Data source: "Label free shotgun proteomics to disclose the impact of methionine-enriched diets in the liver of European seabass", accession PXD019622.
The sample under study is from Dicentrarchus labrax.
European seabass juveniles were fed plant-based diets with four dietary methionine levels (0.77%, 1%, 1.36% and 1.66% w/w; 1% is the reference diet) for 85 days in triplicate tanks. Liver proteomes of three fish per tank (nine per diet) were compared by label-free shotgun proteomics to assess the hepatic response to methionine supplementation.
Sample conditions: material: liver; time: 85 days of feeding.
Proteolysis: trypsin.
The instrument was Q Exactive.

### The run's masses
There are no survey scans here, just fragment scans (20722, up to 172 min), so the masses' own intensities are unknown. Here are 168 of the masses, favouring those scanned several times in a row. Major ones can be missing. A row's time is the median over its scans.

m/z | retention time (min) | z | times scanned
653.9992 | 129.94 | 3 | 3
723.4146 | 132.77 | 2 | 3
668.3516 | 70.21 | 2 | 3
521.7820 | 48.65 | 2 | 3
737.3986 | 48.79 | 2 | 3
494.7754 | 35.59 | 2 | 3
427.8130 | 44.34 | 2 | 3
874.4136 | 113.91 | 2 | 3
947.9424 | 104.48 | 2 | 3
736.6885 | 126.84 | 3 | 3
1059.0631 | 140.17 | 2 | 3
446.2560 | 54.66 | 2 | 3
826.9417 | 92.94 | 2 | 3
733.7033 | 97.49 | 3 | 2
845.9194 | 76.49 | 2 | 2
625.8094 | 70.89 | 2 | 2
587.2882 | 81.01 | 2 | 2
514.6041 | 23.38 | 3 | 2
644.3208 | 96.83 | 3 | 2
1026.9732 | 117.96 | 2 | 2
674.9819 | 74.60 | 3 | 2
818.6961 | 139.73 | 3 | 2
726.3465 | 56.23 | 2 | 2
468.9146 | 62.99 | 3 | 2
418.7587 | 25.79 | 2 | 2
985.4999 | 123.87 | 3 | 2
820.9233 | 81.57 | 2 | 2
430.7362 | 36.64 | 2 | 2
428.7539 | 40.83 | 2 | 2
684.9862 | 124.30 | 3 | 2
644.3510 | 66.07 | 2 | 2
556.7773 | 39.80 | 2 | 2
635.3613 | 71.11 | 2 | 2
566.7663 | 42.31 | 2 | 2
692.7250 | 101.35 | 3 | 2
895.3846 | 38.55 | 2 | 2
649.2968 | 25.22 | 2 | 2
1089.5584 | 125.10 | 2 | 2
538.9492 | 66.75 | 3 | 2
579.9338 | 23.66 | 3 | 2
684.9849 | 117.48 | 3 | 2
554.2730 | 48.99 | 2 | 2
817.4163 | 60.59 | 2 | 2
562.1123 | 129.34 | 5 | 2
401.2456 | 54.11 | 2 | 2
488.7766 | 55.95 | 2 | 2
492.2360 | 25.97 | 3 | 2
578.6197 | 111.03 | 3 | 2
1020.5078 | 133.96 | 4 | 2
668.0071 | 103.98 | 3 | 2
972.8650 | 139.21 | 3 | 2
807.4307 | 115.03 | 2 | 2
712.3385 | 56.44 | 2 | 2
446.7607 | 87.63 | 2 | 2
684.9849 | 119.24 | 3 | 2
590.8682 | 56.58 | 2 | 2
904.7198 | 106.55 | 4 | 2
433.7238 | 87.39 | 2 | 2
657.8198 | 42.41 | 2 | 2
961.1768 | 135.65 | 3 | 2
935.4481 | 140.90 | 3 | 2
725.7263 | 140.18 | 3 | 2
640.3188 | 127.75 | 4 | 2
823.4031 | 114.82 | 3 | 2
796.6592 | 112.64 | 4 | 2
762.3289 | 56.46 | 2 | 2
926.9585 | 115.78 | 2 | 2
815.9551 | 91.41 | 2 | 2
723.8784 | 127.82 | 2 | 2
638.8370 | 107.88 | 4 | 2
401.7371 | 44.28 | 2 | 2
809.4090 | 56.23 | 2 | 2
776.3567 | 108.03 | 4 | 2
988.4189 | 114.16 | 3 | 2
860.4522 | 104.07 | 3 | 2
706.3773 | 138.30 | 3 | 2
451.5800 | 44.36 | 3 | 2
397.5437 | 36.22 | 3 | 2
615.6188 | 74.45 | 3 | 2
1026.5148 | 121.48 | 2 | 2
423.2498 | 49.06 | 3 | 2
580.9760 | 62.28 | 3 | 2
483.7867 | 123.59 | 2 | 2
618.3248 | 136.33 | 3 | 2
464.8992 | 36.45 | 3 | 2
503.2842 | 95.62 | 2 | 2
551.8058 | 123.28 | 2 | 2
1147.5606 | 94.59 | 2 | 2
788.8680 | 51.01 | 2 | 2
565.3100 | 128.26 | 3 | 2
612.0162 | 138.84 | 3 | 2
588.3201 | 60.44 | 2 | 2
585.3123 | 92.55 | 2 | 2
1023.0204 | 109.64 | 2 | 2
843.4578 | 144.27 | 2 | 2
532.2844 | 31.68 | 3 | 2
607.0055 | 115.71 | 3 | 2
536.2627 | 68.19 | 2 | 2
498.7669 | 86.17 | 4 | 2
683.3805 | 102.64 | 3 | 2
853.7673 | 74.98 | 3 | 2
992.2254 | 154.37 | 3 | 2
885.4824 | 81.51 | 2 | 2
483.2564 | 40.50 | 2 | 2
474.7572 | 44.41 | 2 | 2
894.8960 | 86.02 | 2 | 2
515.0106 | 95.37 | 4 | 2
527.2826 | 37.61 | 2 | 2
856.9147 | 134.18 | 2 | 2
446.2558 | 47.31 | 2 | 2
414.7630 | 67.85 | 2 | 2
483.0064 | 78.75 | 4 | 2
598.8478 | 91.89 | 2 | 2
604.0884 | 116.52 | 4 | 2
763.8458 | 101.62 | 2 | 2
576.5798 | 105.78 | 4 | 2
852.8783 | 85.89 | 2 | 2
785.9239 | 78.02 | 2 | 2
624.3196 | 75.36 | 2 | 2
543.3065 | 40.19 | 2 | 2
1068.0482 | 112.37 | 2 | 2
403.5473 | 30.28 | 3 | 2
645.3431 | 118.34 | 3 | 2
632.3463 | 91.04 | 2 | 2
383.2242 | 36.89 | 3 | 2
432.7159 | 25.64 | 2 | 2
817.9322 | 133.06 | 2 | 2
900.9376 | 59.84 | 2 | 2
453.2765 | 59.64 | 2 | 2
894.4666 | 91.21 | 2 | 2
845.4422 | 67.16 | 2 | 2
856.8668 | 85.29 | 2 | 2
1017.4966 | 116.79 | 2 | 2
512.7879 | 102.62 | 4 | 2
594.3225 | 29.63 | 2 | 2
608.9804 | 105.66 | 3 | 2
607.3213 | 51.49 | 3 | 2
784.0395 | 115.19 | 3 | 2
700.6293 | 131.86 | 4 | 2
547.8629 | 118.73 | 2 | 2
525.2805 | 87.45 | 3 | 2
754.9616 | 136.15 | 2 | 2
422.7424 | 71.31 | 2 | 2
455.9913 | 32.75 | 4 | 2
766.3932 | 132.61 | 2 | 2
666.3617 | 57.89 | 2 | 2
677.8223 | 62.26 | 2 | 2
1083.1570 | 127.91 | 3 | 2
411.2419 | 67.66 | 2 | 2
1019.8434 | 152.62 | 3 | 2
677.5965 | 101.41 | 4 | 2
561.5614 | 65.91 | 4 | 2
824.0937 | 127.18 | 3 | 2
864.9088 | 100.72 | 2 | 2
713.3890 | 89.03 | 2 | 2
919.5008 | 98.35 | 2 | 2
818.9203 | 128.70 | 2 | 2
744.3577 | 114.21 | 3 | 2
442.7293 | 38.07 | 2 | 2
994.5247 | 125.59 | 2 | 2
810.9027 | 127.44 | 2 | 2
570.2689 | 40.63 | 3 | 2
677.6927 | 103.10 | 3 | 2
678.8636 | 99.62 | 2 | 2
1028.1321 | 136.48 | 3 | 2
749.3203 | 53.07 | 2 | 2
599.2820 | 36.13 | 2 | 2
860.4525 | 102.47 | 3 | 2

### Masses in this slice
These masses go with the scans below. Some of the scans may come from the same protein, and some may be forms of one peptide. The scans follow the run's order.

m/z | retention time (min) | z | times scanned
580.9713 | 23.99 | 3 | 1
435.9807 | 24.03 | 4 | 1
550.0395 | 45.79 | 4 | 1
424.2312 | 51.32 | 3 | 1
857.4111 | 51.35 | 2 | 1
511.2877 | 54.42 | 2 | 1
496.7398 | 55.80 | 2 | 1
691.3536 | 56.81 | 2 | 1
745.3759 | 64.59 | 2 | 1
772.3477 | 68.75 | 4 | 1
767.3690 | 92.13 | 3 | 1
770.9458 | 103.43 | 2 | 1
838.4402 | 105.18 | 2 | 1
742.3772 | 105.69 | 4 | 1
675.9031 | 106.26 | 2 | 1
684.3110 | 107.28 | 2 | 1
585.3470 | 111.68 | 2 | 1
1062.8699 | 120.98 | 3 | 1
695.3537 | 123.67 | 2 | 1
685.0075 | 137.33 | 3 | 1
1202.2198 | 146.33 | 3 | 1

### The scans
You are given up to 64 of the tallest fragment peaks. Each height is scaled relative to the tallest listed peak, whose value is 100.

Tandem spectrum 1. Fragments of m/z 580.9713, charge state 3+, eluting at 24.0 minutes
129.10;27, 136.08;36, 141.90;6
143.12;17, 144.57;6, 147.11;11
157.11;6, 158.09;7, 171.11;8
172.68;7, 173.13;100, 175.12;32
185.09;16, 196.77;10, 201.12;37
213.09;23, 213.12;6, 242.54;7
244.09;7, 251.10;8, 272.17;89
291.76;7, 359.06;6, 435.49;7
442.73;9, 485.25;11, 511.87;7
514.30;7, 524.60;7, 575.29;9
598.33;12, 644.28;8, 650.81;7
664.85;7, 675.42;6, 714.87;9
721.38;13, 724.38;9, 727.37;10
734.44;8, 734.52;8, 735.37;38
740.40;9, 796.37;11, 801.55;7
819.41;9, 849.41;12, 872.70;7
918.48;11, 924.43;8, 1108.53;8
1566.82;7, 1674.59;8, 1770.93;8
Top hit: RQEALEEQSRLEPR
Estimated confidence: 0.90
Source protein: CDK5 regulatory subunit-associated protein 3 (CDK5RAP3, E6ZI22)
Peak labels:
y1-18: 157.11
y1-17: 158.09
y1: 175.12
y2: 272.17
b4: 485.25
y4: 514.30
prec-17(3+): 575.29
b5: 598.33
b6: 727.37
b12(2+): 735.37
y6-17: 740.40

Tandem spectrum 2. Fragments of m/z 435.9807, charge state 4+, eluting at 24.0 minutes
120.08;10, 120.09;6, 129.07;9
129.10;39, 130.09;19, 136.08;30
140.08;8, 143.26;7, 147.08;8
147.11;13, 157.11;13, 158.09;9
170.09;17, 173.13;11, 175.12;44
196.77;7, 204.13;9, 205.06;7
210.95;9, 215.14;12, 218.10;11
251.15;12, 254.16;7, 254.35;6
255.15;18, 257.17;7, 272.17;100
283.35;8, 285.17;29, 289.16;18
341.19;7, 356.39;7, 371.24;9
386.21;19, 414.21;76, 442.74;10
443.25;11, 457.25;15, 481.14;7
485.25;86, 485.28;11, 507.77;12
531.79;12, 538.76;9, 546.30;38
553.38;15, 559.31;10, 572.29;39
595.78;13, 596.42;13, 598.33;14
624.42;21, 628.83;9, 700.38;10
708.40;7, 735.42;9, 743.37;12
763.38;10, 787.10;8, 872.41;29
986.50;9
Same neutral mass as scan 1, in a different charge state and at about the same time. The peaks in common include scan 1's b4, b5, y1 and y2.
Top hit: RQEALEEQSRLEPR
Estimated confidence: 0.99
Source protein: CDK5 regulatory subunit-associated protein 3 (CDK5RAP3, E6ZI22)
Peak labels:
y1-18: 157.11
y1-17: 158.09
y1: 175.12
y2-18: 254.16
y2-17: 255.15
a2: 257.17
y2: 272.17
b2: 285.17
a3: 386.21
b3: 414.21
y7(2+): 443.25
a4: 457.25
b4: 485.25
internal QSRL: 485.28
y8(2+): 507.77
y9(2+): 572.29
b5: 598.33
y10(2+): 628.83

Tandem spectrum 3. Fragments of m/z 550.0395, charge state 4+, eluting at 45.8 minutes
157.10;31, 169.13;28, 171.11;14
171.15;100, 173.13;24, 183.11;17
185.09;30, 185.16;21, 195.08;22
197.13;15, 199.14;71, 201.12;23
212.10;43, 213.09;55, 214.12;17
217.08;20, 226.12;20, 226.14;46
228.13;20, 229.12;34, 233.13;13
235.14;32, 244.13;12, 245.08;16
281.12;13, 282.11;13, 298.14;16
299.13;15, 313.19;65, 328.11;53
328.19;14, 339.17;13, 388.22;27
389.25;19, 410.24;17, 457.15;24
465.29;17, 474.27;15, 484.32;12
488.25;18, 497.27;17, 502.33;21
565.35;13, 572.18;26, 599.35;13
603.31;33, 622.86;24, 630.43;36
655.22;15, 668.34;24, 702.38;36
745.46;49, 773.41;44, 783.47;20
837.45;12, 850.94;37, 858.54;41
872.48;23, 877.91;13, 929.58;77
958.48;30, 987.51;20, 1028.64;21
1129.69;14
Top hit: VVNPSPDDEDTVAIDKLNKK
Estimated confidence: 0.99
Source protein: Catechol-O-methyltransferase domain-containing protein 1 (COMTD1, E6ZHH2)
Peak labels:
a2: 171.15
b2: 199.14
internal NPS-18: 281.12
internal NPS: 299.13
b3: 313.19
internal PDD: 328.11
y3: 389.25
b4: 410.24
internal PDDE: 457.15
y8(2+): 465.29
y4-18: 484.32
b5: 497.27
y4: 502.33
y10(2+): 565.35
internal PDDED: 572.18
y11(2+): 622.86
y5: 630.43
y6: 745.46
y15(2+): 850.94
y7: 858.54
y8: 929.58
y9: 1028.64
y10: 1129.69
Another precursor seems to contribute: IDVAVEAAAGGK, charge 2, m/z 550.80; its peaks: b2 229.12, b3 328.19, y6 474.27, y7 603.31, y8 702.38, y9 773.41, y10 872.48, y11 987.51

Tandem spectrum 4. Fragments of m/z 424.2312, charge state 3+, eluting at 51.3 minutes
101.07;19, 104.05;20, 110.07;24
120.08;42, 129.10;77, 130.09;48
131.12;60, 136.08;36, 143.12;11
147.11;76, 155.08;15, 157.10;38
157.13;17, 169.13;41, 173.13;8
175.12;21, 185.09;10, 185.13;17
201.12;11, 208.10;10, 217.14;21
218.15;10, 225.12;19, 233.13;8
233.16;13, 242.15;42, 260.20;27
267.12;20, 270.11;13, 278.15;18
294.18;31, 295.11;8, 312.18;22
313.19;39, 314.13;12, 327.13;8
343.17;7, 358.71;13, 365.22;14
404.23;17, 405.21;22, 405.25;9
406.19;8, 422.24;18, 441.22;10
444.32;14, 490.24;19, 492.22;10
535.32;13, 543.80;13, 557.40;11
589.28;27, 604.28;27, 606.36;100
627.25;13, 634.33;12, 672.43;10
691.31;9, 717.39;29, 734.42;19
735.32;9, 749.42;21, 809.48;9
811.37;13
Top hit: SPYNHDIALLK
Estimated confidence: 0.99
Source protein: Coagulation factor IX (f9b, A0A8P4GRJ5)
Peak labels:
imm(H): 110.07
y1-18: 129.10
y1-17: 130.09
imm(Y): 136.08
y1: 147.11
a2: 157.10
b2: 185.09
y2: 260.20
y7(2+): 405.25
y4: 444.32
y9(2+): 543.80
y5: 557.40
internal PYNHD: 627.25
y6: 672.43
y7: 809.48

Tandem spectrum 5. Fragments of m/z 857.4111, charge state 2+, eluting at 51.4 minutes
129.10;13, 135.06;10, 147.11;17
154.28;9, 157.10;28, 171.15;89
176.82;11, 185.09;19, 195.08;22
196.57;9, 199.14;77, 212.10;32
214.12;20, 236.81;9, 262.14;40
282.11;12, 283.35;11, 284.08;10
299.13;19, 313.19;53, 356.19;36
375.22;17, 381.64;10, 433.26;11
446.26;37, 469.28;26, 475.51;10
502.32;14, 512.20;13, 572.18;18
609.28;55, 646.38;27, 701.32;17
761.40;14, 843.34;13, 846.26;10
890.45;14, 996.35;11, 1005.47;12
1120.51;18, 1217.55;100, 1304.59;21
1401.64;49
Relative to scan 3, the neutral mass is about 483.32 Da lighter. Shared peaks include scan 3's b2 and b3. Shifted by that mass: that scan's y5 to 147.11 (y1 here), y6 to 262.14 (y2 here), y7 to 375.22 (y3 here), y8 to 446.26 (y4 here), y10 to 646.38 (y6 here).
Top hit: VVNPSPDDEDTVAIDK
Estimated confidence: 0.99
Source protein: Catechol-O-methyltransferase domain-containing protein 1 (COMTD1, E6ZHH2)
Peak labels:
y1-18: 129.10
y1: 147.11
internal PS-28: 157.10
a2: 171.15
internal PS: 185.09
b2: 199.14
internal NP: 212.10
internal VN: 214.12
y2: 262.14
internal NPS: 299.13
b3: 313.19
y3: 375.22
y4: 446.26
internal PSPDD: 512.20
internal PDDED: 572.18
y11(2+): 609.28
y6: 646.38
y13(2+): 701.32
y7: 761.40
y8: 890.45
y9: 1005.47
y10: 1120.51
y11: 1217.55
y12: 1304.59
y13: 1401.64

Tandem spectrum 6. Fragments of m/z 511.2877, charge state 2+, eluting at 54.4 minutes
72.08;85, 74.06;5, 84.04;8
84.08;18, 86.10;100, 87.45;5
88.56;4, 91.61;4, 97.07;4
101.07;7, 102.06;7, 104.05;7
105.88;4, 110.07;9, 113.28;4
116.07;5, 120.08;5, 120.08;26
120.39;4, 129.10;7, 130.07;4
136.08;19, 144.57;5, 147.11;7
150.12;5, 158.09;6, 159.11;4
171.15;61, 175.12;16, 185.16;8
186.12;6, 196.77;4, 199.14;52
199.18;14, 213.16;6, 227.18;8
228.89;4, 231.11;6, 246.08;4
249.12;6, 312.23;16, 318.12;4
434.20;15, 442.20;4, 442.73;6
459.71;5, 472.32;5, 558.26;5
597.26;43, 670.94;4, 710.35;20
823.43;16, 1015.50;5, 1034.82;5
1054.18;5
Top hit: VVILYSGDR
Estimated confidence: 0.99
Source protein: CXADR Ig-like cell adhesion molecule (cxadr, A0A8P4KLG8)
Peak labels:
imm(V): 72.08
imm(L/I): 86.10
imm(Y): 136.08
y1-17: 158.09
a2: 171.15
y1: 175.12
internal VI-28: 185.16
b2: 199.14
internal IL-28: 199.18
internal VI: 213.16
internal IL: 227.18
b3: 312.23
y4: 434.20
y5: 597.26
y6: 710.35
y7: 823.43

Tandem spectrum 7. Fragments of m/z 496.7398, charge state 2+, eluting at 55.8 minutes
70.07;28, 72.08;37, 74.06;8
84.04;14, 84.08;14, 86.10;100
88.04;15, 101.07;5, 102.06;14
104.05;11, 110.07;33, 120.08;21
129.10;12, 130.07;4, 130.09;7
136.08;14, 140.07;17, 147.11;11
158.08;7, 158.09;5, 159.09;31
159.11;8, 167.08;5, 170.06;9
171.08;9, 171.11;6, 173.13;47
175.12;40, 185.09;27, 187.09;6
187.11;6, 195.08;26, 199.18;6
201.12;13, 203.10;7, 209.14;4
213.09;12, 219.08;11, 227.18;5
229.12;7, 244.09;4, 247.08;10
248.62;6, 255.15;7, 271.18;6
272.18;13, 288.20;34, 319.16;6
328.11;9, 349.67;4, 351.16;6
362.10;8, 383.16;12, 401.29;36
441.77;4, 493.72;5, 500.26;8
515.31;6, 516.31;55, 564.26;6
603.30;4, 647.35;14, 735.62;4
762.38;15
Top hit: ETDMDIIR
Estimated confidence: 0.99
Source protein: Serpin peptidase inhibitor, clade G (C1 inhibitor), member 1 (serping1, A0A8C4IUI1)
Peak labels:
imm(T): 74.06
imm(E-18): 84.04
imm(L/I): 86.10
imm(D): 88.04
a1: 102.06
imm(M): 104.05
y1-17: 158.09
y1: 175.12
a2: 203.10
b2-18: 213.09
y2-17: 271.18
y2: 288.20
b3-18: 328.11
internal DMD: 362.10
y3: 401.29
y4: 516.31
y5: 647.35
y6: 762.38

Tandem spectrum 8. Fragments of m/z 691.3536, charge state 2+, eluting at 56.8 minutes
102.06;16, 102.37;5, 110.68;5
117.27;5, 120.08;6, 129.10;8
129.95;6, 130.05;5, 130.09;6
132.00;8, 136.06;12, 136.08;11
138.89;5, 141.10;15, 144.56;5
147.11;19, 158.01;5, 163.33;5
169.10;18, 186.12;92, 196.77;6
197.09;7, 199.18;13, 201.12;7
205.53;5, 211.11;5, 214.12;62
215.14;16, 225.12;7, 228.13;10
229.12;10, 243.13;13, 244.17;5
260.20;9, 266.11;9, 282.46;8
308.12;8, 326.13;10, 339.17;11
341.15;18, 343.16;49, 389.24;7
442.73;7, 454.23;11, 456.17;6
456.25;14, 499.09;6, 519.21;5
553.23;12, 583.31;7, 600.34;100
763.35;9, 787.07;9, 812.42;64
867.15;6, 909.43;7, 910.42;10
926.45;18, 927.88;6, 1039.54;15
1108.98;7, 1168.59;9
Top hit: NVELNPDPNEIK
Estimated confidence: 0.99
Source protein: isopentenyl-diphosphate Delta-isomerase (idi1, A0A8P4G3Q9)
Peak labels:
imm(E): 102.06
y1-18: 129.10
y1-17: 130.09
y1: 147.11
a2: 186.12
b2-17: 197.09
internal VE-28: 201.12
internal VE-18: 211.11
b2: 214.12
internal EL-28: 215.14
internal EL-18: 225.12
internal LN: 228.13
internal VE: 229.12
internal EL: 243.13
y2: 260.20
b3-17: 326.13
internal PNE: 341.15
b3: 343.16
y3: 389.24
internal ELNP: 454.23
internal DPNE: 456.17
b4: 456.25
internal PDPNE: 553.23
y5-17: 583.31
y5: 600.34
y7: 812.42
y8-17: 909.43
y8: 926.45
y9: 1039.54
y10: 1168.59

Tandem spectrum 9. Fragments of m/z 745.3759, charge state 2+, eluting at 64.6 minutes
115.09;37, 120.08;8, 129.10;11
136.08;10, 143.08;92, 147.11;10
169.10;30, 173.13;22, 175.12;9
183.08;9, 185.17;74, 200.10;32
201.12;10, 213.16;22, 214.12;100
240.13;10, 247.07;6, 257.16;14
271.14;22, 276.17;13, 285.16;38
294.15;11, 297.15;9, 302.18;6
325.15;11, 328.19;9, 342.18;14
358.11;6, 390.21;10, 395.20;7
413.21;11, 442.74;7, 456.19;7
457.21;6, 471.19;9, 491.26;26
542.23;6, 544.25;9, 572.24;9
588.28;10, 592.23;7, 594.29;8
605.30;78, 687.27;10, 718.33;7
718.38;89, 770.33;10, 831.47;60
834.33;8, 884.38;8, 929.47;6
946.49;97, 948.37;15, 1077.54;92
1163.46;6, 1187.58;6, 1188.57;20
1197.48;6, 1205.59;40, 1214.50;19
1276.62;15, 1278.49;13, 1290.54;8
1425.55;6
Top hit: AAAAQMDLLNTNTR
Estimated confidence: 0.99
Source protein: 5-phosphohydroxy-L-lysine phospho-lyase (phykpl, A0A8C4FDV3)
Peak labels:
a2: 115.09
b2: 143.08
y1: 175.12
internal AQ: 200.10
b3: 214.12
internal MD: 247.07
a4: 257.16
internal AAQ: 271.14
y2: 276.17
b4: 285.16
internal AAAQ: 342.18
y3: 390.21
b5-18: 395.20
b5: 413.21
y4: 491.26
b6: 544.25
y5-17: 588.28
y10-18(2+): 594.29
y5: 605.30
y6: 718.38
y7: 831.47
y8-17: 929.47
y8: 946.49
y9: 1077.54
y10-18: 1187.58
y10-17: 1188.57
y10: 1205.59
y11: 1276.62
Another precursor seems to contribute: LVDSQNFDDYM(ox)K, charge 2, m/z 745.83; its peaks: y1 147.11, b2 213.16, y2 294.15, b3 328.19, y3 457.21, y4 572.24, y5 687.27, y7 948.37, y9 1163.46, y10 1278.49

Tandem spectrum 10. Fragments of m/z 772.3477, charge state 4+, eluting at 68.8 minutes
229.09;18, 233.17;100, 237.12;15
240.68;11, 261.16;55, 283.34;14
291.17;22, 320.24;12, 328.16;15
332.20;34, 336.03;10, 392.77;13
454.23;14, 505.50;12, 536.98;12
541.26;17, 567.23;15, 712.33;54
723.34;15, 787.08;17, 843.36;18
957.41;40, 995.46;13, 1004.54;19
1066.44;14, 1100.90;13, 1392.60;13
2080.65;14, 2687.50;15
Top hit: FIAVN(deam)GATAHPHYDPDGTTYNMGNSYGSK
Estimated confidence: 0.65
Other possibilities: FIAVNGATAHPHYDPDGTTYNMGNSYGSK selected as M+1 0.25
The extra dalton could be deamidation or an isotope peak.
Source protein: Carotenoid-cleaving dioxygenase, mitochondrial (A0A8C4GE29)
Peak labels (best match):
a2: 233.17
b2: 261.16
y3: 291.17
b3: 332.20
y4: 454.23
y5: 541.26
y7: 712.33
y8: 843.36
y9: 957.41

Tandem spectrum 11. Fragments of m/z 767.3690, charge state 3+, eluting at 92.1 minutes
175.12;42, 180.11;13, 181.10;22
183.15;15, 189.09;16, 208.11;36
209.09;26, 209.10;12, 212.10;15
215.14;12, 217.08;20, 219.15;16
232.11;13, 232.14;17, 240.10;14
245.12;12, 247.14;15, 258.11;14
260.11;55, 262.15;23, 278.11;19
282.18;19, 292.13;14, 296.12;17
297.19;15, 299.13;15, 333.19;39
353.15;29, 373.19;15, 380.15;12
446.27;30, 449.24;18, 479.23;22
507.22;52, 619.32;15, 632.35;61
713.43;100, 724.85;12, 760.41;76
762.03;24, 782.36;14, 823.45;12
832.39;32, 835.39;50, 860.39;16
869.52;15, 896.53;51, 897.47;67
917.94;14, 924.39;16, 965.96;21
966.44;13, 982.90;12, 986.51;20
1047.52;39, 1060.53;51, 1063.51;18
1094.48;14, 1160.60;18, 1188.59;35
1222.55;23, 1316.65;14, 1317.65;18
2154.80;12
Top hit: QPSGPGLTDMQQYHQWLASR
Estimated confidence: 0.99
Source protein: Growth arrest-specific 2a (A0A8P4KTK0)
Peak labels:
y1: 175.12
internal TD-28: 189.09
b2-18: 208.11
b2-17: 209.09
internal GPG: 212.10
internal LT: 215.14
internal TD: 217.08
internal MQ-28: 232.11
y2-17: 245.12
internal MQ: 260.11
y2: 262.15
internal QY: 292.13
b3-17: 296.12
internal SGPG: 299.13
y3: 333.19
b4-17: 353.15
y4: 446.27
y7(2+): 449.24
b6-17: 507.22
b7-18: 619.32
y5: 632.35
y6: 760.41
y13(2+): 832.39
b9-18: 835.39
y7: 897.47
y16(2+): 965.96
b10-18: 966.44
y8: 1060.53
b11-18: 1094.48
y9: 1188.59
b12-18: 1222.55
y10: 1316.65
y10+i: 1317.65

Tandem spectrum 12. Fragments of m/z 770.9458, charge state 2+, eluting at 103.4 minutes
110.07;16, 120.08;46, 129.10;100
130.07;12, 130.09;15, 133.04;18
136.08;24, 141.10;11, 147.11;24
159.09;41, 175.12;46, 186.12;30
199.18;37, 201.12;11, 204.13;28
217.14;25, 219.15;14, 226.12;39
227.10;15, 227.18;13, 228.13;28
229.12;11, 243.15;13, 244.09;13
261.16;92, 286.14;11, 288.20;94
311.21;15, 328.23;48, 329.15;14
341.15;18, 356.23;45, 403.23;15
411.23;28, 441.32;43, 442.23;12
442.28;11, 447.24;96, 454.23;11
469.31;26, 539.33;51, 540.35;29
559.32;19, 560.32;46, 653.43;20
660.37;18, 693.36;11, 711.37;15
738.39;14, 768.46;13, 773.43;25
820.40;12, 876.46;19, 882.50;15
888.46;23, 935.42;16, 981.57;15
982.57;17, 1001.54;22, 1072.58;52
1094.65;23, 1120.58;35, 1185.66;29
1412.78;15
Top hit: KGGIIAIDNVLWGGK
Estimated confidence: 0.99
Source protein: Catechol-O-methyltransferase domain-containing protein 1 (COMTD1, E6ZHH2)
Peak labels:
y1-18: 129.10
y1-17: 130.09
y1: 147.11
imm(W): 159.09
b2: 186.12
internal II-28: 199.18
internal ID-28: 201.12
y2: 204.13
b3-17: 226.12
internal II: 227.18
internal GGI: 228.13
internal ID: 229.12
b3: 243.15
y3: 261.16
a4: 328.23
internal DNV: 329.15
b4: 356.23
a5: 441.32
internal IDNV: 442.23
y4: 447.24
b5: 469.31
b6: 540.35
y5: 560.32
b7: 653.43
b8: 768.46
y7: 773.43
b9: 882.50
y8: 888.46
b10: 981.57
b10+i: 982.57
y9: 1001.54
y10: 1072.58
b11: 1094.65
y11: 1185.66
y14: 1412.78

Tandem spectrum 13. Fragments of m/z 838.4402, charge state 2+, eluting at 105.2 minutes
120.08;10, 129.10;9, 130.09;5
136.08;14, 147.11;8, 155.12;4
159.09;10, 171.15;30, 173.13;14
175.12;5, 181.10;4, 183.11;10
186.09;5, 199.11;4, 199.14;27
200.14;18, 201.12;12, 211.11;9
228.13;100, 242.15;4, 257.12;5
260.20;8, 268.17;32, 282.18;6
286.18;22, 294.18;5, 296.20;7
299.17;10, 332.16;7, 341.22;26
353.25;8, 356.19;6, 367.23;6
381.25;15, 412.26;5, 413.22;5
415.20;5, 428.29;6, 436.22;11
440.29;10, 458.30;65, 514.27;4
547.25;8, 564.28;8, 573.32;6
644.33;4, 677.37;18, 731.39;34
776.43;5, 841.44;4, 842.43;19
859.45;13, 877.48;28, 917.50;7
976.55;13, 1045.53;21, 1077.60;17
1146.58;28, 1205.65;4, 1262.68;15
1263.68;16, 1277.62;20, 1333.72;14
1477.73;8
Top hit: VVSIMTWQGTDPTLK
Estimated confidence: 0.99
Source protein: N-acyl-aliphatic-L-amino acid amidohydrolase (LOC127372257, A0A8C4HKW9)
Peak labels:
y1-18: 129.10
y1-17: 130.09
y1: 147.11
imm(W): 159.09
a2: 171.15
internal SI-28: 173.13
internal PT-18: 181.10
internal SI-18: 183.11
internal QG: 186.09
internal PT: 199.11
b2: 199.14
internal SI: 201.12
y2: 260.20
b3-18: 268.17
b3: 286.18
internal SIM: 332.16
b4-18: 381.25
y4-18: 440.29
y4: 458.30
y5: 573.32
y7: 731.39
y8-18: 841.44
y8-17: 842.43
y8: 859.45
y9: 1045.53
y10: 1146.58
y11: 1277.62
y13: 1477.73
Another precursor seems to contribute: INIAGQTVTVLQGTMK, charge 2, m/z 837.47; its peaks: b2 228.13, b3 341.22, b4 412.26, y4 436.22, y5 564.28, y6 677.37, y7 776.43, y8 877.48, y9 976.55, y10 1077.60, y11 1205.65, y12 1262.68, y13 1333.72

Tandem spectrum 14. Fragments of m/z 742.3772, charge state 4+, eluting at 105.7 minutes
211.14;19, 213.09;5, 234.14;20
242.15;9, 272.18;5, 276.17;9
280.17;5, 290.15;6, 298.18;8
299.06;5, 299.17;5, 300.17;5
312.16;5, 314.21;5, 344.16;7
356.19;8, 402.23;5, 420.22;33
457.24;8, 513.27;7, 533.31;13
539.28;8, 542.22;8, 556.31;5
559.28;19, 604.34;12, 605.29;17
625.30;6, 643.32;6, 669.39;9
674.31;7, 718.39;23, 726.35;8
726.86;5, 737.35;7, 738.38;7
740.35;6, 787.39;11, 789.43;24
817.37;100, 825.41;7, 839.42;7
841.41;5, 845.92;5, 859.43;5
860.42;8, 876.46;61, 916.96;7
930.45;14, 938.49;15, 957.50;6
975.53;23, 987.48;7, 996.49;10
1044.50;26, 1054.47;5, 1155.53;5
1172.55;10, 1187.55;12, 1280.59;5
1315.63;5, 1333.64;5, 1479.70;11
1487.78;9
Top hit: VTEGSTIHLPC(cam)HFPLSSQVSANALWSK
Estimated confidence: 0.90
Source protein: Serpin peptidase inhibitor, clade G (C1 inhibitor), member 1 (serping1, A0A8C4IUI1)
Peak labels:
y2: 234.14
internal PLS-18: 280.17
internal PLS: 298.18
internal NAL: 299.17
b3-18: 312.16
internal SANA: 344.16
y3: 420.22
internal PLSSQ: 513.27
y4: 533.31
internal PC(cam)HF: 542.22
y5: 604.34
y6: 718.39
b13(2+): 740.35
y7: 789.43
b8: 825.41
y8-17: 859.43
y8: 876.46
b9: 938.49
y9: 975.53
b18-18(2+): 987.48
b18(2+): 996.49
b13: 1479.70
y14: 1487.78

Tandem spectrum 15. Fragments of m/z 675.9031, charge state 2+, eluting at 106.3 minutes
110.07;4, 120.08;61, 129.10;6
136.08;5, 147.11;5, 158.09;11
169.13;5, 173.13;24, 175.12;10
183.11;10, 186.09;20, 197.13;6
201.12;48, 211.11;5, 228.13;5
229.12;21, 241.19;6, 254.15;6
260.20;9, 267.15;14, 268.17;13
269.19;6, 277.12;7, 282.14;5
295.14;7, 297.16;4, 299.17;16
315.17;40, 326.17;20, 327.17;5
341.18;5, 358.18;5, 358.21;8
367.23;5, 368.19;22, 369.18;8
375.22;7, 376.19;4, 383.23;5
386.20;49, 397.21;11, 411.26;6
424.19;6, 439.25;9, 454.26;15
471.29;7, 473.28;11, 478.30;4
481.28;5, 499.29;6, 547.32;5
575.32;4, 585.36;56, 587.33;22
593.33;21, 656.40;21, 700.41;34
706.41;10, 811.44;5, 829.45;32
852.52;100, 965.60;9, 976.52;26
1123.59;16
Top hit: SLNALPVAPLDIK
Estimated confidence: 0.99
Source protein: Angiotensinogen (agt, A0A8C4E112)
Peak labels:
y1-18: 129.10
y1: 147.11
internal NA-28: 158.09
internal PV-28: 169.13
a2: 173.13
b2-18: 183.11
internal NA: 186.09
internal PV: 197.13
b2: 201.12
internal LN: 228.13
y2: 260.20
internal PVA: 268.17
b3-18: 297.16
internal LNA: 299.17
b3: 315.17
internal PLD: 326.17
a4: 358.21
b4-18: 368.19
b4-17: 369.18
y3: 375.22
b4: 386.20
internal APLD: 397.21
internal PLDI: 439.25
a5: 471.29
internal PVAPL: 478.30
b5-18: 481.28
b5: 499.29
y5: 585.36
internal PVAPLD: 593.33
y6: 656.40
y8: 852.52
y9: 965.60
Another precursor seems to contribute: EVFFELNGQLR, charge 2, m/z 676.35; its peaks: y1 175.12, b2 229.12, b3 376.19, y4 473.28, y5 587.33, y6 700.41, y7 829.45, y8 976.52, y9 1123.59

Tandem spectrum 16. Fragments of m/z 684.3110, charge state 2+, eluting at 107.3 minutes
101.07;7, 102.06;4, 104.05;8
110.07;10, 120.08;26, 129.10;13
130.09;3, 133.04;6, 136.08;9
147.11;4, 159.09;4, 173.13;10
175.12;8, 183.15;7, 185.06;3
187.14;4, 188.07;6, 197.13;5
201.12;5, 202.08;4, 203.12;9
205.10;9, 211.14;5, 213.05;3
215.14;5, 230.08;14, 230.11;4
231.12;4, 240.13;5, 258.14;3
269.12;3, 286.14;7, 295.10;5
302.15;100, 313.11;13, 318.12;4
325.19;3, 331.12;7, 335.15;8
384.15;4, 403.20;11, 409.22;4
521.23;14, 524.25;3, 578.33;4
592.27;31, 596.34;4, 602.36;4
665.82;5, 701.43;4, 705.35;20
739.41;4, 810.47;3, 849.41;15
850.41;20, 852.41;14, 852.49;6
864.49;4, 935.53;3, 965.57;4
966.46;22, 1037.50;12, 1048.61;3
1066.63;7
Top hit: DNTANFLAWC(cam)R
Estimated confidence: 0.99
Source protein: Growth arrest-specific 2a (A0A8P4KTK0)
Peak labels:
imm(F): 120.08
imm(C(cam)): 133.04
imm(W): 159.09
y1: 175.12
a2: 202.08
b2-17: 213.05
b2: 230.08
b3-18: 313.11
y2-17: 318.12
b3: 331.12
y2: 335.15
b4-18: 384.15
y3: 521.23
y4: 592.27
y5: 705.35
y6: 852.41
y7: 966.46
y8: 1037.50

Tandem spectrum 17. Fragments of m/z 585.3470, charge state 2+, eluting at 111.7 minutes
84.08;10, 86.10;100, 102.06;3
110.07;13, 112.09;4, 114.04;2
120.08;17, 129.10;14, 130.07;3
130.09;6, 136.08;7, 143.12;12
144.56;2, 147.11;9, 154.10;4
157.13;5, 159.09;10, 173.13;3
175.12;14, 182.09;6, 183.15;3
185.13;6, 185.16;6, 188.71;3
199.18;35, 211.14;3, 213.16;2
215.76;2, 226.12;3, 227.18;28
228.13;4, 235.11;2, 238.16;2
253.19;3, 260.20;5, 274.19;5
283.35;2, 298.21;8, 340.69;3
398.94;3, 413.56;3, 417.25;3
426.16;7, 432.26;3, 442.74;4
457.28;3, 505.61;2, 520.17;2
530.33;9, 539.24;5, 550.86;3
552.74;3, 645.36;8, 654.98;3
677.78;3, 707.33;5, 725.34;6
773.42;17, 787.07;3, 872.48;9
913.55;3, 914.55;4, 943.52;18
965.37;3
Top hit: LLAVQDLLER
Estimated confidence: 0.99
Source protein: Endonuclease/exonuclease/phosphatase family domain-containing protein 1 (eepd1, A0A8C4GMF8)
Peak labels:
imm(L/I): 86.10
imm(E): 102.06
imm(R-17): 112.09
internal LA-28: 157.13
y1: 175.12
internal LA: 185.13
a2: 199.18
b2: 227.18
internal VQ: 228.13
b3: 298.21
y3: 417.25
y4: 530.33
y5: 645.36
y6: 773.42
y7: 872.48
y8: 943.52

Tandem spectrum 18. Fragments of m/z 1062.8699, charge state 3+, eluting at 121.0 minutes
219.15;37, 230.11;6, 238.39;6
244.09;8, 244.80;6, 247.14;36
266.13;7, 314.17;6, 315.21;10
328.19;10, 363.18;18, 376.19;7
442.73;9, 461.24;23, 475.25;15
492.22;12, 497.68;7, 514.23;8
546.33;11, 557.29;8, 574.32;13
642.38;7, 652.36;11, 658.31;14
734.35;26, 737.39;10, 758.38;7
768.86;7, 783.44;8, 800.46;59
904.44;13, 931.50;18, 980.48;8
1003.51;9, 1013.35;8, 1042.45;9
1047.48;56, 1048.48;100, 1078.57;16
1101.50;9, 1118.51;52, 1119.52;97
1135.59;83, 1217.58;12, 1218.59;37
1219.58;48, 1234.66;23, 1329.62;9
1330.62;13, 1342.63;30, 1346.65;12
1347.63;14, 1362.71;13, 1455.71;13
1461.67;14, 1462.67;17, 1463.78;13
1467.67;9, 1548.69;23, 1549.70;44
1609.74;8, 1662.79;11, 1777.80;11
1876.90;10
Top hit: unknown

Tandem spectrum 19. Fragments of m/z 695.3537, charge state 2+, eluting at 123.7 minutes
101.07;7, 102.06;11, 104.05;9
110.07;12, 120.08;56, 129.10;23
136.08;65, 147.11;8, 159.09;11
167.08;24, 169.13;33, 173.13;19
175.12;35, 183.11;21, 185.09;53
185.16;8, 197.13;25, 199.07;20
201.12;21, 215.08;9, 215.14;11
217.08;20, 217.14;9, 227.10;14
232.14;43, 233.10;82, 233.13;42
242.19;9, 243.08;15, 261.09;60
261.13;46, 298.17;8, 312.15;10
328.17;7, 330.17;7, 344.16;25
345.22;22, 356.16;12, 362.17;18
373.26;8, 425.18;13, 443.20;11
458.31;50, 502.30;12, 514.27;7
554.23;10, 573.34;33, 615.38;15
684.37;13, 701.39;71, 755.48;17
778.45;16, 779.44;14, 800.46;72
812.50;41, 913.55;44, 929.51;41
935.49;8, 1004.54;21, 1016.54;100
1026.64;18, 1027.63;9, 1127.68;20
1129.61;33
Top hit: EMLSEVQDLLGR
Estimated confidence: 0.99
Source protein: CDK5 regulatory subunit-associated protein 3 (CDK5RAP3, E6ZI22)
Peak labels:
imm(Q): 101.07
a1: 102.06
imm(M): 104.05
internal LS-28: 173.13
y1: 175.12
internal LS-18: 183.11
internal SE-18: 199.07
internal LS: 201.12
internal SE: 217.08
y2: 232.14
a2: 233.10
b2-18: 243.08
b2: 261.09
internal LSE-18: 312.15
internal LSE: 330.17
y3: 345.22
b3-18: 356.16
b4-18: 443.20
y4: 458.31
y5: 573.34
y6-17: 684.37
y6: 701.39
y7: 800.46
y8: 929.51
y9: 1016.54
y10: 1129.61

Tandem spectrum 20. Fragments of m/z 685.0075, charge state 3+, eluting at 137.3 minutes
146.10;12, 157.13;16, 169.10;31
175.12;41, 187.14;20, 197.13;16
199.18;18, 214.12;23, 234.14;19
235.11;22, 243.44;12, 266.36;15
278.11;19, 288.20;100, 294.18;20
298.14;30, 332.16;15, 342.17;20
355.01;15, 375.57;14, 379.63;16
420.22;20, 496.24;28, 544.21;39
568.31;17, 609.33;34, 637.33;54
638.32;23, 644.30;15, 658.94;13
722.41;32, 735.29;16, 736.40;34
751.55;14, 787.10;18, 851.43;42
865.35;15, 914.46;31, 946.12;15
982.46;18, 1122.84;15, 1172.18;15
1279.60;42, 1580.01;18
Top hit: GGVAYNVIPAEMDVSFDLR
Estimated confidence: 0.90
Source protein: N-acyl-aliphatic-L-amino acid amidohydrolase (LOC127372257, A0A8C4HKW9)
Peak labels:
y1: 175.12
b3: 214.12
y2: 288.20
internal PAE: 298.14
internal PAEMD: 544.21
y5: 637.33
b7-17: 644.30
y6: 736.40
y7: 851.43
y8: 982.46
y11: 1279.60

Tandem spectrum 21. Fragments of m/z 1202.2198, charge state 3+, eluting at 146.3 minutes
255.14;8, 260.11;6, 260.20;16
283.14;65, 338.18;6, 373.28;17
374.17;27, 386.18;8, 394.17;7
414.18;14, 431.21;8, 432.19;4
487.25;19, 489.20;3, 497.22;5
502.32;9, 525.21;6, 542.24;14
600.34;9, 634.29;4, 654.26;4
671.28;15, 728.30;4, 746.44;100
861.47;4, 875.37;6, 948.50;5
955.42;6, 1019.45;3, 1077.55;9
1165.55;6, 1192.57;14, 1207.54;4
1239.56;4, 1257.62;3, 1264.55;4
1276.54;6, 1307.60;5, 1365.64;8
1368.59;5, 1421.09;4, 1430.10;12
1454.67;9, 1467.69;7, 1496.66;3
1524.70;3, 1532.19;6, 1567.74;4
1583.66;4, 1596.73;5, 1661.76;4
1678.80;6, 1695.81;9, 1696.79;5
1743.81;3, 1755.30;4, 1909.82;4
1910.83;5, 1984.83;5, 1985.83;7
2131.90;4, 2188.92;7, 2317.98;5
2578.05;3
Top hit: PGQMQEGFGC(cam)AITNRFDQLFDDESDPFELLK
Estimated confidence: 0.99
Source protein: SERPINE1 mRNA binding protein 1a (serbp1a, A0A8C4HD50)
Peak labels:
a3: 255.14
internal QM: 260.11
y2: 260.20
b3: 283.14
y3: 373.28
internal PFE: 374.17
a4: 386.18
b4: 414.18
internal PFEL: 487.25
internal DPFE: 489.20
y4: 502.32
b5-17: 525.21
b5: 542.24
internal PFELL: 600.34
b6-17: 654.26
b6: 671.28
b7: 728.30
y6: 746.44
y7: 861.47
b8: 875.37
y8: 948.50
b17(2+): 955.42
b18(2+): 1019.45
y9: 1077.55
y10: 1192.57
b22(2+): 1264.55
b12: 1276.54
y11: 1307.60
y23(2+): 1365.64
b25-18(2+): 1421.09
b25(2+): 1430.10
y12: 1454.67
y25(2+): 1467.69
y26(2+): 1532.19
y13: 1567.74
y28(2+): 1661.76
y14-17: 1678.80
y14: 1695.81
b17: 1909.82
b17+i: 1910.83

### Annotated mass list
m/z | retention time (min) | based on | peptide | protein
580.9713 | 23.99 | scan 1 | RQEALEEQSRLEPR | CDK5RAP3
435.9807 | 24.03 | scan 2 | RQEALEEQSRLEPR | CDK5RAP3
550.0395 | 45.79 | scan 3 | VVNPSPDDEDTVAIDKLNKK | COMTD1
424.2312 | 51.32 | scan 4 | SPYNHDIALLK | f9b
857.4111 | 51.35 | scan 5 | VVNPSPDDEDTVAIDK | COMTD1
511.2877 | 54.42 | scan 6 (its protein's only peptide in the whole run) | VVILYSGDR | cxadr (rests on one peptide)
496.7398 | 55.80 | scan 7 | ETDMDIIR | serping1
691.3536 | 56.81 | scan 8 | NVELNPDPNEIK | idi1
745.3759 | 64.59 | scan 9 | AAAAQMDLLNTNTR | phykpl
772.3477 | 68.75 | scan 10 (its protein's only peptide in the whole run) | FIAVN(deam)GATAHPHYDPDGTTYNMGNSYGSK (uncertain) | Carotenoid-cleaving dioxygenase, mitochondrial (A0A8C4GE29) (rests on one peptide)
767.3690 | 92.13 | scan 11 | QPSGPGLTDMQQYHQWLASR | Growth arrest-specific 2a (A0A8P4KTK0)
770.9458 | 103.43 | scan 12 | KGGIIAIDNVLWGGK | COMTD1
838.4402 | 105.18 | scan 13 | VVSIMTWQGTDPTLK | N-acyl-aliphatic-L-amino acid amidohydrolase (A0A8C4HKW9)
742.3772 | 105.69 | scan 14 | VTEGSTIHLPC(cam)HFPLSSQVSANALWSK | serping1
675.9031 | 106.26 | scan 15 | SLNALPVAPLDIK | agt
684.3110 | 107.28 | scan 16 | DNTANFLAWC(cam)R | Growth arrest-specific 2a (A0A8P4KTK0)
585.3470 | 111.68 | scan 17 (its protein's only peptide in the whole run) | LLAVQDLLER | eepd1 (rests on one peptide)
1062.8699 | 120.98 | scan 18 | unassigned | -
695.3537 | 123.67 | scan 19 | EMLSEVQDLLGR | CDK5RAP3
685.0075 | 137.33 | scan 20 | GGVAYNVIPAEMDVSFDLR | N-acyl-aliphatic-L-amino acid amidohydrolase (A0A8C4HKW9)
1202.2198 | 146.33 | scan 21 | PGQMQEGFGC(cam)AITNRFDQLFDDESDPFELLK | serbp1a

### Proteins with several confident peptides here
- Scans 1, 2 and 19: 2 peptides of CDK5 regulatory subunit-associated protein 3 (CDK5RAP3, E6ZI22). These scans cover residues 397-408 and 455-468 of its 503 residues.
- Scans 3, 5 and 12: 3 peptides of Catechol-O-methyltransferase domain-containing protein 1 (COMTD1, E6ZHH2). These scans cover residues 198-232 of its 256 residues.
- Scans 7 and 14: 2 peptides of Serpin peptidase inhibitor, clade G (C1 inhibitor), member 1 (serping1, A0A8C4IUI1). These scans cover residues 92-99 and 115-141 of its 598 residues.
- Scans 11 and 16: 2 peptides of Growth arrest-specific 2a (A0A8P4KTK0). These scans cover residues 9-28 and 109-119 of its 303 residues.
- Scans 13 and 20: 2 peptides of N-acyl-aliphatic-L-amino acid amidohydrolase (LOC127372257, A0A8C4HKW9). These scans cover residues 120-134 and 319-337 of its 469 residues.